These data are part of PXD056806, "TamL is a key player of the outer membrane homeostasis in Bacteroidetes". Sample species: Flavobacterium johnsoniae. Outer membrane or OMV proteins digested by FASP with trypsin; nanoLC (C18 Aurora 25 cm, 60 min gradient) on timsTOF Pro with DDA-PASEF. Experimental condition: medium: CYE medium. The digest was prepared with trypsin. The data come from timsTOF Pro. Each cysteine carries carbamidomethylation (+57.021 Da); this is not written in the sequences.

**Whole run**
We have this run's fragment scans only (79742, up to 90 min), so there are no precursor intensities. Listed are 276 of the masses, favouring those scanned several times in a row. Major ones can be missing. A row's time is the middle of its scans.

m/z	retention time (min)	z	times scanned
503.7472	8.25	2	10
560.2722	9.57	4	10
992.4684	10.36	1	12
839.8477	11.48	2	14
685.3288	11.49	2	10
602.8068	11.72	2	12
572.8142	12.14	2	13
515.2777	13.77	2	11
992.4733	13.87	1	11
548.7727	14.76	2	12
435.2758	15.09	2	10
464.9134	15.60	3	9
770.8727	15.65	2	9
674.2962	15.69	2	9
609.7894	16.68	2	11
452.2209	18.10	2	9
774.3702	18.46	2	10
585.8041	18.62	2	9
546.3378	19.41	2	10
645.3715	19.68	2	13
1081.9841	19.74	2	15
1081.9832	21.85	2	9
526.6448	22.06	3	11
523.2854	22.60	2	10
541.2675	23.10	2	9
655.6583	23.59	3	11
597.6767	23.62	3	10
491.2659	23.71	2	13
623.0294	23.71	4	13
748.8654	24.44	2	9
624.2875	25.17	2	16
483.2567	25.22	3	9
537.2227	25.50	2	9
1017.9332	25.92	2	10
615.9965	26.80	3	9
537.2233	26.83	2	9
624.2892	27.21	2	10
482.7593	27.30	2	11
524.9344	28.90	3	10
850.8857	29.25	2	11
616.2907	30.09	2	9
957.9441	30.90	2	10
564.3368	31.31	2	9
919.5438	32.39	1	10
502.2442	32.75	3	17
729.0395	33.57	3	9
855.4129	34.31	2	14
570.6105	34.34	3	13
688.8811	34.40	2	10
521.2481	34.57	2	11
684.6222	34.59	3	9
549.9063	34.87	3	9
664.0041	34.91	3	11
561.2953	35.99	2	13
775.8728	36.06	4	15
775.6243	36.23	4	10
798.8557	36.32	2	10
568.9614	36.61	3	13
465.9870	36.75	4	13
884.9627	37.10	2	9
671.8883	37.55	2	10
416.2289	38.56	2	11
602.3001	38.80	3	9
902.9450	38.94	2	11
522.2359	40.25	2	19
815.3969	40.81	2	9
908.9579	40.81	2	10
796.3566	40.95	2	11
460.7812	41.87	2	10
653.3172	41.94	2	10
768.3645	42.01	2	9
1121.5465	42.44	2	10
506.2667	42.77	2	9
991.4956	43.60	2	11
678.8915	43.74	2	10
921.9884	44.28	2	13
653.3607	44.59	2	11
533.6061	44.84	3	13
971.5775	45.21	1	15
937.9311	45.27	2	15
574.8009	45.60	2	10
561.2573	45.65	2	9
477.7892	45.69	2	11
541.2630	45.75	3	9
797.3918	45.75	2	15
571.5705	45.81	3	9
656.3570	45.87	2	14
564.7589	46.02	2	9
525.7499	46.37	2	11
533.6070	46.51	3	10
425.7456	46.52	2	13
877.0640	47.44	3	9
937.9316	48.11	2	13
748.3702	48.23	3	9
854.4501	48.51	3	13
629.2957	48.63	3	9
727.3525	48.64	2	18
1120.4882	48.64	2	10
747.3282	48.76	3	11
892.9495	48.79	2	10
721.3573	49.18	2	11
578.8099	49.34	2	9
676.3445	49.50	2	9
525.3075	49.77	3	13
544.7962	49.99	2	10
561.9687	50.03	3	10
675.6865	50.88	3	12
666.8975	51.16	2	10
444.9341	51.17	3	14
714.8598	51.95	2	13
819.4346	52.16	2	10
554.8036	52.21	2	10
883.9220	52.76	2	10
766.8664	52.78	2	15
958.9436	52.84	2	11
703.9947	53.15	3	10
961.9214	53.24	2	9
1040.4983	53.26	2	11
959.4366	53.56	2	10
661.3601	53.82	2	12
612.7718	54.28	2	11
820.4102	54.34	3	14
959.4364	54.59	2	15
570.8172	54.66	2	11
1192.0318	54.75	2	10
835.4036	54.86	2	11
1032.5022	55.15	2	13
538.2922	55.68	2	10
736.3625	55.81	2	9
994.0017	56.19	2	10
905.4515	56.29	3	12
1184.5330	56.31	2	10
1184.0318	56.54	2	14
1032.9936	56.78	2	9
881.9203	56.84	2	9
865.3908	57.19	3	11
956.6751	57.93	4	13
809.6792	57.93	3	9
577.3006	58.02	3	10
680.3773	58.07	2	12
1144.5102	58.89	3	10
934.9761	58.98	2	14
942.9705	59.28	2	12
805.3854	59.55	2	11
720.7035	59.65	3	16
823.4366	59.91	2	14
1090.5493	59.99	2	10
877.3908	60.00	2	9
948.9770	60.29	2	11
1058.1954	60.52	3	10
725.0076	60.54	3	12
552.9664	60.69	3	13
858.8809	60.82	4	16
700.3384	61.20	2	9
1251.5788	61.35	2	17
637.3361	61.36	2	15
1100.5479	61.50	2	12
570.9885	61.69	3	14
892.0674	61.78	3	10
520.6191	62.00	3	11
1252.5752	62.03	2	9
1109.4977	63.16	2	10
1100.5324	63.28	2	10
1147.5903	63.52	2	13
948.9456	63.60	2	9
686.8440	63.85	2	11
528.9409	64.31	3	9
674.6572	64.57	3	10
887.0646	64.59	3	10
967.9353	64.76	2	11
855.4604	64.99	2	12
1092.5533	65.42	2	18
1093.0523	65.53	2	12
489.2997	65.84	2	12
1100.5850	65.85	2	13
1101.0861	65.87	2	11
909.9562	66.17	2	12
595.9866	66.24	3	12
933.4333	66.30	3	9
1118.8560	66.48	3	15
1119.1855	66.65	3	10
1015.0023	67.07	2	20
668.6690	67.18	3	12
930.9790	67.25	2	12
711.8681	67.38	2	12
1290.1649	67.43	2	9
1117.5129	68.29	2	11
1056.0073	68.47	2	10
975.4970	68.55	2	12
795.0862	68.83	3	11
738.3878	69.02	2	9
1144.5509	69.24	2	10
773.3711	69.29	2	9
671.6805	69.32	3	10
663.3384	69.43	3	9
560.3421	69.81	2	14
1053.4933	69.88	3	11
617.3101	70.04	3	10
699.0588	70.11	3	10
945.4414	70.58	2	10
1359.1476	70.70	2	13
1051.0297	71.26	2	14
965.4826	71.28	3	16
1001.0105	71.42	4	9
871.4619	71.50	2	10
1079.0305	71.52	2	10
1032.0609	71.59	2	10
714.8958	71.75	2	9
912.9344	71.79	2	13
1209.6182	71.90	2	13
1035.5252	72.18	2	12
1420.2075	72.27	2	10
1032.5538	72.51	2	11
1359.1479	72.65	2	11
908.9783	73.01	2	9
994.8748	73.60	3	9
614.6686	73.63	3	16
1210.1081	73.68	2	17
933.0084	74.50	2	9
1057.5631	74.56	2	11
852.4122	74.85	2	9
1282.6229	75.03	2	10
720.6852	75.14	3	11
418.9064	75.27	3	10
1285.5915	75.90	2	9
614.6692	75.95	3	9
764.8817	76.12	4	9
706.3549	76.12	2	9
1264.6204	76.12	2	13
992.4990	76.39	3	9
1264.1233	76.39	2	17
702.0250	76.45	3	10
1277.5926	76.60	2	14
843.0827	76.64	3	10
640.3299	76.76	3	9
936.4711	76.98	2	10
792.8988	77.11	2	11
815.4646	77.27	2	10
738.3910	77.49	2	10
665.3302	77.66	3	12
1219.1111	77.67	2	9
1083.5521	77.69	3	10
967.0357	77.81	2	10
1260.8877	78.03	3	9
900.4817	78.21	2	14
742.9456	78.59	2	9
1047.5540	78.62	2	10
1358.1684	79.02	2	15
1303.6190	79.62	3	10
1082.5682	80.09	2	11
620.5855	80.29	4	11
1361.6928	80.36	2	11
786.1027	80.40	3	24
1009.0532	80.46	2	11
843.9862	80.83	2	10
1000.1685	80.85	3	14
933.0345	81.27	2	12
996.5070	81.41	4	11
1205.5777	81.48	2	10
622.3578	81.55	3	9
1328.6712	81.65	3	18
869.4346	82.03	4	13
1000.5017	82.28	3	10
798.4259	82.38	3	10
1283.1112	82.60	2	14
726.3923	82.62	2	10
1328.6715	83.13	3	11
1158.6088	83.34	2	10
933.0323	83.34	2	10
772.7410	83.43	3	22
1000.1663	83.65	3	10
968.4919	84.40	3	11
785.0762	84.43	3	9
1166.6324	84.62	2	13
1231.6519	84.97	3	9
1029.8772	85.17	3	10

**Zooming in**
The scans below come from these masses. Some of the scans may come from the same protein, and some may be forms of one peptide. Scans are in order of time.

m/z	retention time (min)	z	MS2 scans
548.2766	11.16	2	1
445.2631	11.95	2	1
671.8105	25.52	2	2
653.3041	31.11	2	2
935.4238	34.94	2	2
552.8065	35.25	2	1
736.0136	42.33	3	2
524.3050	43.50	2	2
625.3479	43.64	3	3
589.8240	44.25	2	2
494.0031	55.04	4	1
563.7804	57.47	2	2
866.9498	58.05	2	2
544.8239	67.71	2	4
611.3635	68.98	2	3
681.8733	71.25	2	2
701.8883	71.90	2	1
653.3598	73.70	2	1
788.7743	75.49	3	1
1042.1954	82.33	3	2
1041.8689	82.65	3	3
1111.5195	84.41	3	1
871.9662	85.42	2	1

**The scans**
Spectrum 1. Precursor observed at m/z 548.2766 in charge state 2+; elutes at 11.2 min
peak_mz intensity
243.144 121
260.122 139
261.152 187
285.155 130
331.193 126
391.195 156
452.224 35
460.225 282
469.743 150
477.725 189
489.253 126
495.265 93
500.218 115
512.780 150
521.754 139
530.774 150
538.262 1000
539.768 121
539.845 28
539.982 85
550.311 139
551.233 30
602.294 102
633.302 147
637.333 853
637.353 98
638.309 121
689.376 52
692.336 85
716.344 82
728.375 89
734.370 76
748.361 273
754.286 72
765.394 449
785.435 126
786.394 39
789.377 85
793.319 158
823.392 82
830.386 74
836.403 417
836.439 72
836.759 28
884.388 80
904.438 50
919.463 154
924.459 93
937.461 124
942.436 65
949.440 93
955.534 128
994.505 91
Possible identities:
1) TGTAQVNYGGK, high
Fragment ions:
y5	538.262
y6	637.333
y7	765.394
y7-NH3	748.361
y3	261.152
y9-H2O	919.463
b3	260.122
y9	937.461
y3-H2O	243.144
precursor-NH3 2+	539.768
b10	949.440
y10	994.505
y8	836.439

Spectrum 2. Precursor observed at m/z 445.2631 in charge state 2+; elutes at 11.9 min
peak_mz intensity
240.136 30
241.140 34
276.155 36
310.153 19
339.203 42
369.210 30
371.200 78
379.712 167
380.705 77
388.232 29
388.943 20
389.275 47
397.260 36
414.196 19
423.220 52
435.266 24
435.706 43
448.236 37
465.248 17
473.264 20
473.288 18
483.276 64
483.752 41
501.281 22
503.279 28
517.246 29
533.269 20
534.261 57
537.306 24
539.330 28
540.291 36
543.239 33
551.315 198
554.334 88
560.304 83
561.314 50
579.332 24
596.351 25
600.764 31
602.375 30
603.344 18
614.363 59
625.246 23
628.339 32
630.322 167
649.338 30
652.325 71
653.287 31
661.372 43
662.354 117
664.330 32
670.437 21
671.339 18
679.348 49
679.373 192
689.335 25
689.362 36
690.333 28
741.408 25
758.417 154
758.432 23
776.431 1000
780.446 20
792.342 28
Possible identities:
1) LPQKFEK, high
Fragment ions:
y6	776.431
y4	551.315
y5	679.373
y6-H2O 2+	379.712
int PQKFE	630.322
y6-H2O	758.417
y5-NH3	662.354
b5	614.363
y3	423.220
y5-H2O	661.372
b3	339.203
y2	276.155
b5-H2O	596.351
int PQKF	501.281
int QKFE	533.269

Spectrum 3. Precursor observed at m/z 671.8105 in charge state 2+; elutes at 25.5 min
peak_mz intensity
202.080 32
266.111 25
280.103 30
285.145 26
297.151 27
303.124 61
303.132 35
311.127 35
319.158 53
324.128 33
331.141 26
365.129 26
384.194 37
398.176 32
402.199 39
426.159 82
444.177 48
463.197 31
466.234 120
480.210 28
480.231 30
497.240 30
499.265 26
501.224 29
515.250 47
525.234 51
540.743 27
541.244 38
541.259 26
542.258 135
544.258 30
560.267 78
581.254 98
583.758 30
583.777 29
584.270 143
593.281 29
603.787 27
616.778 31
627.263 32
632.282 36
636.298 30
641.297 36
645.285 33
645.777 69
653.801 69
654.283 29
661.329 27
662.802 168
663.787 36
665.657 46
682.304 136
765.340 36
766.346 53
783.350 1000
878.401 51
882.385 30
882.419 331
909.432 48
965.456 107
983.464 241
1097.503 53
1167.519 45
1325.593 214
Possible identities:
1) GTSNTVTTDFDGK, high
Fragment ions:
y7	783.350
y8	882.419
y9	983.464
precursor-H2O 2+	662.802
y6	682.304
b6-H2O	542.258
y4	466.234
y9-H2O	965.456
y5	581.254
b6	560.267
y3	319.158
y10	1097.503
b5-NH3	444.177
y11-NH3	1167.519
int SNTV	402.199
y7-H2O	765.340
int TSN	303.132
int SN	202.080
y11-H2O 2+	583.777
y10-NH3 2+	540.743

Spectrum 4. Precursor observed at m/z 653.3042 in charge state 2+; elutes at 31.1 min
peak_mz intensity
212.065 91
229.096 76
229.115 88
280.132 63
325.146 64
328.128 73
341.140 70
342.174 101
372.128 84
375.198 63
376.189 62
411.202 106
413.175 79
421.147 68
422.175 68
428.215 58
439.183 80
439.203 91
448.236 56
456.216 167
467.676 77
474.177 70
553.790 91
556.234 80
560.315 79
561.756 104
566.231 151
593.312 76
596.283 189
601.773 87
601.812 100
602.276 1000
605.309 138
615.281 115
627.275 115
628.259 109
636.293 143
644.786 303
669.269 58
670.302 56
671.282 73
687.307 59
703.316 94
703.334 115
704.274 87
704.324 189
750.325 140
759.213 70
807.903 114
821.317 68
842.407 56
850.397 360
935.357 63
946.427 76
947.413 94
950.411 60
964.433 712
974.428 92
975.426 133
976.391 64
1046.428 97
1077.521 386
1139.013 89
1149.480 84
Possible identities:
1) NNLNFTPENDK, high
Fragment ions:
y5	602.276
y8	964.433
y9	1077.521
y7	850.397
precursor-NH3 2+	644.786
y10 2+	596.283
b6	704.324
b4	456.216
y6	703.334
b3	342.174
y8-NH3	947.413
b2-NH3	212.065
b2	229.096
y8-H2O	946.427
b3-NH3	325.146
int LNF	375.198
y3	376.189
b6-NH3	687.307

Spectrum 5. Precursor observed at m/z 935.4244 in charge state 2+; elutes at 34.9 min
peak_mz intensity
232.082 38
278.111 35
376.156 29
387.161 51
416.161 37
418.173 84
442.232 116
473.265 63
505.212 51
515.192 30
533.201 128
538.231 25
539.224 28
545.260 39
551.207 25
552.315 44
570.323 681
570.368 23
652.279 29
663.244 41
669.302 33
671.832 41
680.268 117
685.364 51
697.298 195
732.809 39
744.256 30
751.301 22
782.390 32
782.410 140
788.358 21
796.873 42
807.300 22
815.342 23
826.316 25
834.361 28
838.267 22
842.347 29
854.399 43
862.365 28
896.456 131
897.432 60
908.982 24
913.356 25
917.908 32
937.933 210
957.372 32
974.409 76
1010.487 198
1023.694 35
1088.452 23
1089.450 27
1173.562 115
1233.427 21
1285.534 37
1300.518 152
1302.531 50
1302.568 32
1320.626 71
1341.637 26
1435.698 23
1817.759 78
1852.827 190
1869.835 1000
Possible identities:
1) YNSANFYNNPDPPQTK, high
Fragment ions:
y5	570.323
y9	1010.487
b6	697.298
b11	1300.518
y7	782.410
y8	896.456
b5-NH3	533.201
b6-NH3	680.268
y10	1173.562
b4-H2O	418.173
b8	974.409
y11	1320.626
y4	473.265
int NSAN	387.161
y6	685.364
y5-H2O	552.315
y14 2+	796.873
b2	278.111
a6	669.302
b8-NH3	957.372
b7-H2O	842.347
int NFYN	539.224
b9 iso1	1089.450
b9	1088.452
y14-NH3 2+	788.358

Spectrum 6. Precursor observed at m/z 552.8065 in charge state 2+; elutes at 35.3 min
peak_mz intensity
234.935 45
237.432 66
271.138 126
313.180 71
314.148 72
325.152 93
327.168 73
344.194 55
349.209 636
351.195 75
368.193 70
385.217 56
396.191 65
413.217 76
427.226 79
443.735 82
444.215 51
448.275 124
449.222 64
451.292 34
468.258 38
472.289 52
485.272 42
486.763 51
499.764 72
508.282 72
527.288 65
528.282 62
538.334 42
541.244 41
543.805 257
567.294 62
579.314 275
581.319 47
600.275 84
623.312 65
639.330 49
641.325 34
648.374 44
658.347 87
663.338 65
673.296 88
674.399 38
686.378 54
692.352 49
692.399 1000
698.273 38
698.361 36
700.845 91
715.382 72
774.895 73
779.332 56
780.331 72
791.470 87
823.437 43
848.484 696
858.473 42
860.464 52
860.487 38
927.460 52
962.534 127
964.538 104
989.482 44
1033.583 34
Possible identities:
1) AANGVIMVTTK, high
Fragment ions:
y6	692.399
y8	848.484
y3	349.209
y5	579.314
precursor-H2O 2+	543.805
y9	962.534
int NGV	271.138
y4	448.275
y7	791.470
b5	413.217
b4	314.148
b6-H2O	508.282
b5-NH3	396.191
a5	385.217
b7-H2O	639.330
y6-H2O	674.399
y10	1033.583

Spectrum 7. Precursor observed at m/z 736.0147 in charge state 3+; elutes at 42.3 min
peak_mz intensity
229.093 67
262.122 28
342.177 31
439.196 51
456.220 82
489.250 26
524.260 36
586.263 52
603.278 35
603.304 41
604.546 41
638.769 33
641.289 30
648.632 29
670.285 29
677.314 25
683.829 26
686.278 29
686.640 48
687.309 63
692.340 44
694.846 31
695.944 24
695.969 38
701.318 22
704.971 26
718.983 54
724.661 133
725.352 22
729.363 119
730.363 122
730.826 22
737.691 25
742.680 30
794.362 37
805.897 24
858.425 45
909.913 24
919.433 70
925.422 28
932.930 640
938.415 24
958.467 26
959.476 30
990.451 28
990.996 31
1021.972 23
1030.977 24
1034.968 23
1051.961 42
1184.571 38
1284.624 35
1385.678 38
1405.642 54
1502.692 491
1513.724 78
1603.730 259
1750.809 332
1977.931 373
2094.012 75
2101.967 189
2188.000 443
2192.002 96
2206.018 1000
Compared with scan 4, the neutral mass is about 900.43 Da heavier. Recurring here: scan 4's b2, b3 and b4. Moved by the same mass: that scan's y5 to 1502.692 (y13 here), y6 to 1603.730 (y14 here), y7 to 1750.809 (y15 here), y9 to 1977.931 (y17 here).
Possible identities:
1) NNLNFTPENDKGANTDWQK, high
Fragment ions:
precursor	2206.018
y16 2+	932.930
y13	1502.692
y17	1977.931
y15	1750.809
y14	1603.730
b4	456.220
y8	919.433
b2	229.093
b6-NH3	687.309
y12	1405.642
b5-NH3	586.263
b4-NH3	439.196
y9 2+	524.260
b5	603.278
b3	342.177
int PENDKG	641.289
y5	677.314

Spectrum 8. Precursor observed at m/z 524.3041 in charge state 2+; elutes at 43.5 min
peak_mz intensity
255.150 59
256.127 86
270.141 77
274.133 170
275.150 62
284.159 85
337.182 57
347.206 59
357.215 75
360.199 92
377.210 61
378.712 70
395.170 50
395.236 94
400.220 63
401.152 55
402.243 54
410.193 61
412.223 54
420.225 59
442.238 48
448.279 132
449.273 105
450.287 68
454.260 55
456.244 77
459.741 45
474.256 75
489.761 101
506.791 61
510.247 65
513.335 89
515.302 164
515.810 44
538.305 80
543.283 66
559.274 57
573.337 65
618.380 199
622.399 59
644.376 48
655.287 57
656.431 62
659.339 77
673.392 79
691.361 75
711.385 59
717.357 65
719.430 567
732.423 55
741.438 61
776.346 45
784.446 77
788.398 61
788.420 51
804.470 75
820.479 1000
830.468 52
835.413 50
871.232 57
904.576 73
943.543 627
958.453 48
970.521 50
Possible identities:
1) NLTTAVTSIK, high
Fragment ions:
y8	820.479
y7	719.430
y6	618.380
precursor-H2O 2+	515.302
y4	448.279
b4-H2O	412.223
b8	788.420

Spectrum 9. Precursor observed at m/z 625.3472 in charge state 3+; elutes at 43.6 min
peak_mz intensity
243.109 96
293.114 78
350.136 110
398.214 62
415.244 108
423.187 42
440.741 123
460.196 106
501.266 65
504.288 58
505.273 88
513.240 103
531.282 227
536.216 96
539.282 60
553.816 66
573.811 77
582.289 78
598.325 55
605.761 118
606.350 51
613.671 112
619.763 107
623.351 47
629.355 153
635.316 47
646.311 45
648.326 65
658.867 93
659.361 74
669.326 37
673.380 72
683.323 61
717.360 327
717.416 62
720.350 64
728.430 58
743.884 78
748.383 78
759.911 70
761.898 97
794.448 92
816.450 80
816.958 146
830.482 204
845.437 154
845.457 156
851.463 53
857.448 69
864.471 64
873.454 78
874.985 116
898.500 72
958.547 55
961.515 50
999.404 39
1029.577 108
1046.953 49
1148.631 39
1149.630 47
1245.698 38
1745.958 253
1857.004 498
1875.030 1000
Possible identities:
1) KNLTTAVTSIKADELNR, high
Fragment ions:
y6	717.360
y16	1745.958
y4	531.282
y7	845.457
b6	629.355
y15 2+ iso1	816.958
b8 2+	415.244
b10	1029.577
y12 2+	658.867
y15 2+	816.450
y10 2+	573.811
b9-H2O	898.500
y14 2+	759.911
y16-H2O 2+	864.471
b7	728.430
y8	958.547
b12-NH3 2+	606.350
y11 2+	623.351
y5	646.311
y11	1245.698

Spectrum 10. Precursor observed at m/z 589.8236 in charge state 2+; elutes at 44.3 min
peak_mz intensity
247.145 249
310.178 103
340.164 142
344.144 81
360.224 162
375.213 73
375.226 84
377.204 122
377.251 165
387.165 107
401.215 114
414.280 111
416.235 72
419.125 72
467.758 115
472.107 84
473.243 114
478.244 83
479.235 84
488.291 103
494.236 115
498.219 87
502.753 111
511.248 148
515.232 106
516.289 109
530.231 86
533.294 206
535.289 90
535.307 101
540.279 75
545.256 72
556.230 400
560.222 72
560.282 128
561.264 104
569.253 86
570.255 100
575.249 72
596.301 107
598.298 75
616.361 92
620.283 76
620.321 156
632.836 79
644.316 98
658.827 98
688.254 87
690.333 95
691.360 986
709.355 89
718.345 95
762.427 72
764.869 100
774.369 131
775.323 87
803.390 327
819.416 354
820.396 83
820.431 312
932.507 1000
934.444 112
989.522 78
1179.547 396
Possible identities:
1) FVIQASASEVK, high
Fragment ions:
y9	932.507
y7	691.360
y8	819.416
b2	247.145
y5	533.294
b3	360.224
y6	620.321
y8-H2O 2+	401.215
y10 2+	516.289
b4	488.291
y3	375.226

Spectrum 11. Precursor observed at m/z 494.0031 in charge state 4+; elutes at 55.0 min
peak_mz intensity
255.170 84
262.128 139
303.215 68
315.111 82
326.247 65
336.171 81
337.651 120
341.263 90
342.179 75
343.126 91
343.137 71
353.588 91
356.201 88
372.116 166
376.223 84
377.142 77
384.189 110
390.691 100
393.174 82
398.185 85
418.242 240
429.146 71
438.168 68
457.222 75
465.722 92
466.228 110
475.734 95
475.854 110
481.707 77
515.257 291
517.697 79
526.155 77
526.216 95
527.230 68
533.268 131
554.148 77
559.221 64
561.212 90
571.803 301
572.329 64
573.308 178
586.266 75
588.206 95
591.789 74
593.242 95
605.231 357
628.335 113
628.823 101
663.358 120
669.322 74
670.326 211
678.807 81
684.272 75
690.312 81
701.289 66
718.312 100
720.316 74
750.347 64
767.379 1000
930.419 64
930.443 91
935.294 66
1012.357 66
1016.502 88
Possible identities:
1) FNDNNIILVYPHDDRK, high
Fragment ions:
y6	767.379
b5	605.231
y9 2+	571.803
y8 2+	515.257
y3	418.242
y5	670.326
y4	533.268
y10 2+	628.335
y6 2+	384.189
b6	718.312
b5-NH3	588.206
y7 2+	465.722
y7	930.443
int LVY	376.223
b3	377.142
int NNI	342.179
y2	303.215
b6-NH3	701.289
y6-NH3	750.347

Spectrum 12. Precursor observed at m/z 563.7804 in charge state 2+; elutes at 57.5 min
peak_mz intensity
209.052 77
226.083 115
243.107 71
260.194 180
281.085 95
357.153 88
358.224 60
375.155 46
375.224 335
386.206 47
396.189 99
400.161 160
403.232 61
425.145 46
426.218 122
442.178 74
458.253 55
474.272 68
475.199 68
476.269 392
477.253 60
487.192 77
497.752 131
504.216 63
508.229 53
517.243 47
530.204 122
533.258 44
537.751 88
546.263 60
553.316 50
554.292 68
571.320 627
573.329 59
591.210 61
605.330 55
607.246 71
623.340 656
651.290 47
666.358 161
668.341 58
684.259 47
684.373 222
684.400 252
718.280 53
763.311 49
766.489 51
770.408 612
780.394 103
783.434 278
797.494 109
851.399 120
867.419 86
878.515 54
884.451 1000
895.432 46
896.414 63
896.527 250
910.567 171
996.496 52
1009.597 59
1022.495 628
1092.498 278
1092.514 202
Possible identities:
1) NQNFFTDLK, high
Fragment ions:
y7	884.451
y5	623.340
y6	770.408
y4	476.269
y3	375.224
y2	260.194
y8-H2O 2+	497.752
b2-NH3	226.083
int FFT	396.189
b3	357.153
y7-NH3	867.419
b4-NH3	487.192
b2	243.107
b4	504.216
y4-H2O	458.253
y5-H2O	605.330
b5	651.290

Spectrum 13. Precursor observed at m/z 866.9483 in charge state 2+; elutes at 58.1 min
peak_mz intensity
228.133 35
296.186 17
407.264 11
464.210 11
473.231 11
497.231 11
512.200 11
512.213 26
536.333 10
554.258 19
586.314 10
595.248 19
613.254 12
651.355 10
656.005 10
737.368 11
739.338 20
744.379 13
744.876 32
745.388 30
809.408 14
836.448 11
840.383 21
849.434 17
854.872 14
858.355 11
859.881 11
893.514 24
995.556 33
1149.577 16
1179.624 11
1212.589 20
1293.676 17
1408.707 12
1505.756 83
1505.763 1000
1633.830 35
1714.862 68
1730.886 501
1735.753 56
Possible identities:
1) VQPDGGGQTGSTLQIFK, fairly high
Fragment ions:
y15	1505.756
y16	1633.830
b2	228.133
y15-NH3 2+	744.876
y8	893.514
b9	840.383
b8	739.338
b6	554.258
y13	1293.676
y15-H2O 2+	744.379
y14	1408.707
y3	407.264
b5	497.231
y11	1179.624

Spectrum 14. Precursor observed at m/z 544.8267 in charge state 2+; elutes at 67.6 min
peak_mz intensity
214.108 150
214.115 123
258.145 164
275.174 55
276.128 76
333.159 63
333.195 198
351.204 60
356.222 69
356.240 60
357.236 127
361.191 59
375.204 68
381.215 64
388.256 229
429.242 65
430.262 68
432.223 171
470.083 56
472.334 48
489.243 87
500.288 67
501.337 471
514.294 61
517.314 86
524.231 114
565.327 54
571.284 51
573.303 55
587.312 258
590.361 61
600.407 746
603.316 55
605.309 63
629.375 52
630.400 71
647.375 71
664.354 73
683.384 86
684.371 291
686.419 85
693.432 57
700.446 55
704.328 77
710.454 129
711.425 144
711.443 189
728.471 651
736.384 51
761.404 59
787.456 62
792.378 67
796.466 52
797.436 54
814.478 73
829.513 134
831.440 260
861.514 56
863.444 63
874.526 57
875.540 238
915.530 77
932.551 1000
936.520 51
Possible identities:
1) GVGFQVLLQK, high
Fragment ions:
y8	932.551
y5	600.407
y6	728.471
y4	501.337
b7-NH3	684.371
y7	875.540
y3	388.256
y6-NH3	711.443
int VGFQ	432.223
y2-NH3	258.145
b3	214.115
b5	489.243
b7-H2O	683.384
y8-NH3	915.530
b8	814.478
y6-NH3 2+	356.222
int FQV	375.204
b4	361.191
y2	275.174
b8-H2O	796.466
b6-NH3	571.284

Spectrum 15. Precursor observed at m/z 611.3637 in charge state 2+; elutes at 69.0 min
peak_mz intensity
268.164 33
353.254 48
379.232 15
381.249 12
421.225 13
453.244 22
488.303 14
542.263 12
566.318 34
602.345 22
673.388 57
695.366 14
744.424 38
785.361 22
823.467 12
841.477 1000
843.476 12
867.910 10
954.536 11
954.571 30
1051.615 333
Possible identities:
1) GIPLPAANVLEK, high
Fragment ions:
y8	841.477
y10	1051.615
y6	673.388
a4	353.254
y7	744.424
b3	268.164
y9	954.571
int PAANV	453.244
y5	602.345
int PLPA	379.232
y4	488.303
b4	381.249
y8-H2O	823.467

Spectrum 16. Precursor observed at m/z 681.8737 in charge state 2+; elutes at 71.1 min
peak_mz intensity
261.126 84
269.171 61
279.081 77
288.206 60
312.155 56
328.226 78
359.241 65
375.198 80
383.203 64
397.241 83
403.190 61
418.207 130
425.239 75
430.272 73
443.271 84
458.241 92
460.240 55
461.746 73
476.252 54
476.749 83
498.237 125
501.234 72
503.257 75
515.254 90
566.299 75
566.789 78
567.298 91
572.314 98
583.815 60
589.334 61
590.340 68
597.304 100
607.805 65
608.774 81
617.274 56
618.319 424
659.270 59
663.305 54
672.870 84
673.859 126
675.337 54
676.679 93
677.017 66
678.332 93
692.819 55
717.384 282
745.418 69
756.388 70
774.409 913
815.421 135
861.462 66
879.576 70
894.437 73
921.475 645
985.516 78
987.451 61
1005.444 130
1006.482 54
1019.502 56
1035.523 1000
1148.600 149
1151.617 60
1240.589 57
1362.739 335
Possible identities:
1) TLINFGVN[+0.9840]GSALR, fairly high
Fragment ions:
y10	1035.523
y8	774.409
y9	921.475
y6	618.319
precursor	1362.739
y7	717.384
y11	1148.600
int NFGV	418.207
b5-NH3	572.314
precursor-H2O 2+	672.870
b3	328.226
b4-NH3	425.239
y11-NH3 2+	566.299
y8-H2O	756.388
b7	745.418
y3	359.241
b5	589.334
y2	288.206

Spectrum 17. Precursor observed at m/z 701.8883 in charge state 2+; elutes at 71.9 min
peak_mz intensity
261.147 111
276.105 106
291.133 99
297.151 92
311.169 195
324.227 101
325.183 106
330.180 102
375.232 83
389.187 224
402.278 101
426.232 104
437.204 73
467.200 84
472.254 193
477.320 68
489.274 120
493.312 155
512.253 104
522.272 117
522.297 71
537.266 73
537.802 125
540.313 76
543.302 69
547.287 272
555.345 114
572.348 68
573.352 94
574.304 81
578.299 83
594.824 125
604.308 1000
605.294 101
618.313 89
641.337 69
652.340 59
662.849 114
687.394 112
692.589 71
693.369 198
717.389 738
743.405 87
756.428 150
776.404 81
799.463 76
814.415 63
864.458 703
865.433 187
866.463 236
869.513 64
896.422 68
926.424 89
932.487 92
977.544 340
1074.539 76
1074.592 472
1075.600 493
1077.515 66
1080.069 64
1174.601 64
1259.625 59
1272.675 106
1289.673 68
Possible identities:
1) LTNPLFIGGDSIR, high
Fragment ions:
y6	604.308
y7	717.389
y8	864.458
y10 iso1	1075.600
y10	1074.592
y9	977.544
y5	547.287
precursor-NH3 2+	693.369
b3-H2O	311.169
y4-H2O	472.254
y10 2+	537.802
y11 2+	594.824
y9 2+	489.274
y12-NH3	1272.675
b4	426.232
y3	375.232
b7	799.463
b5-NH3	522.297
y12	1289.673

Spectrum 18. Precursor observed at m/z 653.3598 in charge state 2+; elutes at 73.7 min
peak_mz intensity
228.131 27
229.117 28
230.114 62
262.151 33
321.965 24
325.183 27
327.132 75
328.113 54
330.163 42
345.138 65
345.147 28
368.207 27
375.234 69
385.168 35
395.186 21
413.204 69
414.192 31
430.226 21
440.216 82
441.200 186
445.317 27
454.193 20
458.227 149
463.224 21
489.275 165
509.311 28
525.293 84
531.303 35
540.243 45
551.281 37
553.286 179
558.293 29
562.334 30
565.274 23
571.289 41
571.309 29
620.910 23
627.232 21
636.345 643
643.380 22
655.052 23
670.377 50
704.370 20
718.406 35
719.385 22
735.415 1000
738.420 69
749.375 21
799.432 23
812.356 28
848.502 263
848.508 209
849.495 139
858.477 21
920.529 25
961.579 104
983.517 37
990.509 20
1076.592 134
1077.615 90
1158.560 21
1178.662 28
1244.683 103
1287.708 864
Possible identities:
1) QTDLIVFNLSR, high
Fragment ions:
y6	735.415
y5	636.345
y7	848.502
b4-NH3	441.200
y4	489.275
b4	458.227
y9	1076.592
y8	961.579
b4-H2O	440.216
b3-H2O	327.132
y3	375.234
b3	345.138
b2	230.114
b3-NH3	328.113
b6	670.377
int TDL	330.163
y2	262.151
b5	571.309
int DL	229.117
y6 2+	368.207
b7-H2O	799.432
a4	430.226

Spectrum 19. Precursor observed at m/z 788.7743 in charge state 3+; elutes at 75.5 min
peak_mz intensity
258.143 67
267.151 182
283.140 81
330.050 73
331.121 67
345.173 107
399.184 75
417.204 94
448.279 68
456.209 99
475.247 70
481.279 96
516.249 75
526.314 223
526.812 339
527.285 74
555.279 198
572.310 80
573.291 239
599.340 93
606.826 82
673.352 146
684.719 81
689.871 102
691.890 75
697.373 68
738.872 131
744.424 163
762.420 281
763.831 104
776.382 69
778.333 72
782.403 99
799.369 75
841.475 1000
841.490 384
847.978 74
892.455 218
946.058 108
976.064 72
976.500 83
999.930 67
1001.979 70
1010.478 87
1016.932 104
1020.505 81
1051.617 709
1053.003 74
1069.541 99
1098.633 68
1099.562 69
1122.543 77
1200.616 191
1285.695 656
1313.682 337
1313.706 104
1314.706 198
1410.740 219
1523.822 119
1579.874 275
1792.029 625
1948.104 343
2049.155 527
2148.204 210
Compared with scan 15, this peptide measures about 1142.59 Da heavier. Recurring here: scan 15's y7, y8 and y10. Shifted by that mass: scan 15's b3 to 1410.740 (b14 here), b4 to 1523.822 (b15 here).
Possible identities:
1) TDVTGVVLDDKGIPLPAANVLEK, high
Fragment ions:
y8	841.475
y10	1051.617
a13	1285.695
y17	1792.029
y20	2049.155
y19	1948.104
b15 2+	762.420
y15	1579.874
b6	573.291
y10 2+	526.314
b14	1410.740
y21	2148.204
b6-H2O	555.279
b12	1200.616
y7	744.424
b15	1523.822
y18 2+	946.058
b13	1313.706
b5-H2O	456.209
b4	417.204
b4-H2O	399.184
b14-NH3 2+	697.373
y2-H2O	258.143

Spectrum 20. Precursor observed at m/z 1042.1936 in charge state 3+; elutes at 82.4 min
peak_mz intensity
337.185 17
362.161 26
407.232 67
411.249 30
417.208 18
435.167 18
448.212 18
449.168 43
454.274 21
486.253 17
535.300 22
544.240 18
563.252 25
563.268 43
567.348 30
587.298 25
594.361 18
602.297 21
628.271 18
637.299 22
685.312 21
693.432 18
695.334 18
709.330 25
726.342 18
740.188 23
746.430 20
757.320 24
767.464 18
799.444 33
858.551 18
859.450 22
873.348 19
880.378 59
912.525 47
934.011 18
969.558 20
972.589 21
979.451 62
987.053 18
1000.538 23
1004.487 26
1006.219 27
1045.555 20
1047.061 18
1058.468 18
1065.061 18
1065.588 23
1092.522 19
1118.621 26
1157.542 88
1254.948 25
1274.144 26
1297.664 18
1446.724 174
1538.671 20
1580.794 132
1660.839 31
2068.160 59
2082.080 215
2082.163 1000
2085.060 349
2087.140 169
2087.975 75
Possible identities:
1) TTDMIFNYAVNPVLVPVGTIVAN[+0.9840]GGTMSNK, very low
Fragment ions:
y15	1446.724
y10	979.451
y9	880.378
b4	449.168
b15-H2O	1660.839
y5-NH3	563.252
b6	709.330
y6	637.299
y11	1092.522
b5-H2O	544.240

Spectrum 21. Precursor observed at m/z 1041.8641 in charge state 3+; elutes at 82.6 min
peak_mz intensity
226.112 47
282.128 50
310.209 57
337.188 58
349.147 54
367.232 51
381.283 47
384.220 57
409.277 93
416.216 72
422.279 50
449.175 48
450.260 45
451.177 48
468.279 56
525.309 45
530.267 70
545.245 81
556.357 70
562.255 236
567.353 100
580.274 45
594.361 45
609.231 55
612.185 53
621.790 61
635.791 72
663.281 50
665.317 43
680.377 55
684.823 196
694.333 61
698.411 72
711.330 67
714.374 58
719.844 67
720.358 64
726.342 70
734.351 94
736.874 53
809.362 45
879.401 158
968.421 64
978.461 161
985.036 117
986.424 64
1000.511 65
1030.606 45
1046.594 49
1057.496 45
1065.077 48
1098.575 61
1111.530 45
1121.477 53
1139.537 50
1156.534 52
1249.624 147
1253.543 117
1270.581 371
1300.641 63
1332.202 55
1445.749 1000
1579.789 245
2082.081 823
Possible identities:
1) TTDMIFNYAVNPVLVPVGTIVANGGTMSNK, fairly high
Fragment ions:
y15	1445.749
b11	1270.581
b14	1579.789
b5	562.255
y10	978.461
y9	879.401
y13	1249.624
b11-NH3	1253.543
int PVGTIV	567.353
b8-H2O	968.421
b8	986.424
y7	694.333
y15-H2O 2+	714.374
b10	1156.534
y5-NH3 2+	282.128
b4	449.175
y5	580.274

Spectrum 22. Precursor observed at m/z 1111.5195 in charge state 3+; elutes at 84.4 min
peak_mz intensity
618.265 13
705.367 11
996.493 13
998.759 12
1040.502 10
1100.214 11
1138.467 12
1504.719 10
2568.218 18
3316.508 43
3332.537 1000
Possible identities:
1) NPDGSFFENFVSTGYFNPVALIEHGTDETK, low
Fragment ions:
precursor	3332.537
y23	2568.218
y18 2+	996.493
b10-NH3	1138.467
y13 2+	705.367

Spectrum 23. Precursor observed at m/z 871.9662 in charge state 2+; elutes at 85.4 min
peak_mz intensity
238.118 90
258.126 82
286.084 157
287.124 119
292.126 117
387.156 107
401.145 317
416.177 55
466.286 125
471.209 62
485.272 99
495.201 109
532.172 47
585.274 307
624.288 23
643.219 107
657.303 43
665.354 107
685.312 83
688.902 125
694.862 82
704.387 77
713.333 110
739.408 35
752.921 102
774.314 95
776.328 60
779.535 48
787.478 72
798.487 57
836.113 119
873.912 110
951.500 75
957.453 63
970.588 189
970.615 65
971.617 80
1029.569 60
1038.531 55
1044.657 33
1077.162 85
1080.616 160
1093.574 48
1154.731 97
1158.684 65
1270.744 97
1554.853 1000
Possible identities:
1) GMPGMDAIALLENLGLK, fairly high
Fragment ions:
y15	1554.853
int PGMDAI	585.274
y9	970.588
y11	1154.731
a3	258.126
b10	957.453

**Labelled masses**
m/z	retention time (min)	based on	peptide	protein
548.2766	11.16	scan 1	TGTAQVNYGGK	Peptidoglycan glycosyltransferase (A5FIX8)
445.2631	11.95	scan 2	LPQKFEK	Transporter, CPA2 family (A0A1M5ITT9)
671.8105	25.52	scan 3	GTSNTVTTDFDGK	SusC-like TonB-dependent receptor (A5FF77)
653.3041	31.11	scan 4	NNLNFTPENDK	SusC-like TonB-dependent receptor (A5FF77)
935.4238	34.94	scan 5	YNSANFYNNPDPPQTK	SusC-like TonB-dependent receptor (A5FF77)
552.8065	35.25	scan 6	AANGVIMVTTK	SusC-like TonB-dependent receptor (A5FF77)
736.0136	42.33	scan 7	NNLNFTPENDKGANTDWQK	SusC-like TonB-dependent receptor (A5FF77)
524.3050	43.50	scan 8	NLTTAVTSIK	SusC-like TonB-dependent receptor (A5FF77)
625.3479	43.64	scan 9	KNLTTAVTSIKADELNR	SusC-like TonB-dependent receptor (A5FF77)
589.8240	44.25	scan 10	FVIQASASEVK	Transporter, CPA2 family (A0A1M5ITT9)
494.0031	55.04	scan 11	FNDNNIILVYPHDDRK	Transporter, CPA2 family (A0A1M5ITT9)
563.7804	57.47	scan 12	NQNFFTDLK	SusC-like TonB-dependent receptor (A5FF77)
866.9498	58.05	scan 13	VQPDGGGQTGSTLQIFK	SusC-like TonB-dependent receptor (A5FF77)
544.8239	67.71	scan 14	GVGFQVLLQK	Transporter, CPA2 family (A0A1M5ITT9)
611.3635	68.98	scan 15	GIPLPAANVLEK	SusC-like TonB-dependent receptor (A5FF77)
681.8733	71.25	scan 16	TLINFGVN[+0.9840]GSALR	SusC-like TonB-dependent receptor (A5FF77)
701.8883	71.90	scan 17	LTNPLFIGGDSIR	SusC-like TonB-dependent receptor (A5FF77)
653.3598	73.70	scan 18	QTDLIVFNLSR	Transporter, CPA2 family (A0A1M5ITT9)
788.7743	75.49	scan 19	TDVTGVVLDDKGIPLPAANVLEK	SusC-like TonB-dependent receptor (A5FF77)
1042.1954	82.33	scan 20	TTDMIFNYAVNPVLVPVGTIVAN[+0.9840]GGTMSNK (only a guess)	SusC-like TonB-dependent receptor (A5FF77), if the peptide is right
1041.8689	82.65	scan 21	TTDMIFNYAVNPVLVPVGTIVANGGTMSNK	SusC-like TonB-dependent receptor (A5FF77)
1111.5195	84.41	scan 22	NPDGSFFENFVSTGYFNPVALIEHGTDETK (uncertain)	SusC-like TonB-dependent receptor (A5FF77), if the peptide is right
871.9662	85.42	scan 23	GMPGMDAIALLENLGLK	Peptidoglycan glycosyltransferase (A5FIX8)

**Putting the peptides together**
- Scans 1 and 23: 2 peptides of Peptidoglycan glycosyltransferase (Fjoh_1805, A5FIX8). These scans cover residues 513-523 and 622-638 of its 669 residues.
- Scans 2, 10, 11, 14 and 18: 5 peptides of Transporter, CPA2 family (SAMN05444388_102239, A0A1M5ITT9). These scans cover residues 474-484, 567-576, 633-643, 656-662 and 664-679 of its 715 residues.
- Scans 3, 4, 5, 6, 7, 8, 9, 12, 13, 15, 16, 17, 19 and 21: 14 peptides of SusC-like TonB-dependent receptor (Fjoh_3127, A5FF77). These scans cover residues 24-59, 117-133, 217-227, 266-284, 456-484, 624-632, 713-742, 776-788 and 790-806 of its 1003 residues. Scans 20 and 22 may belong here too.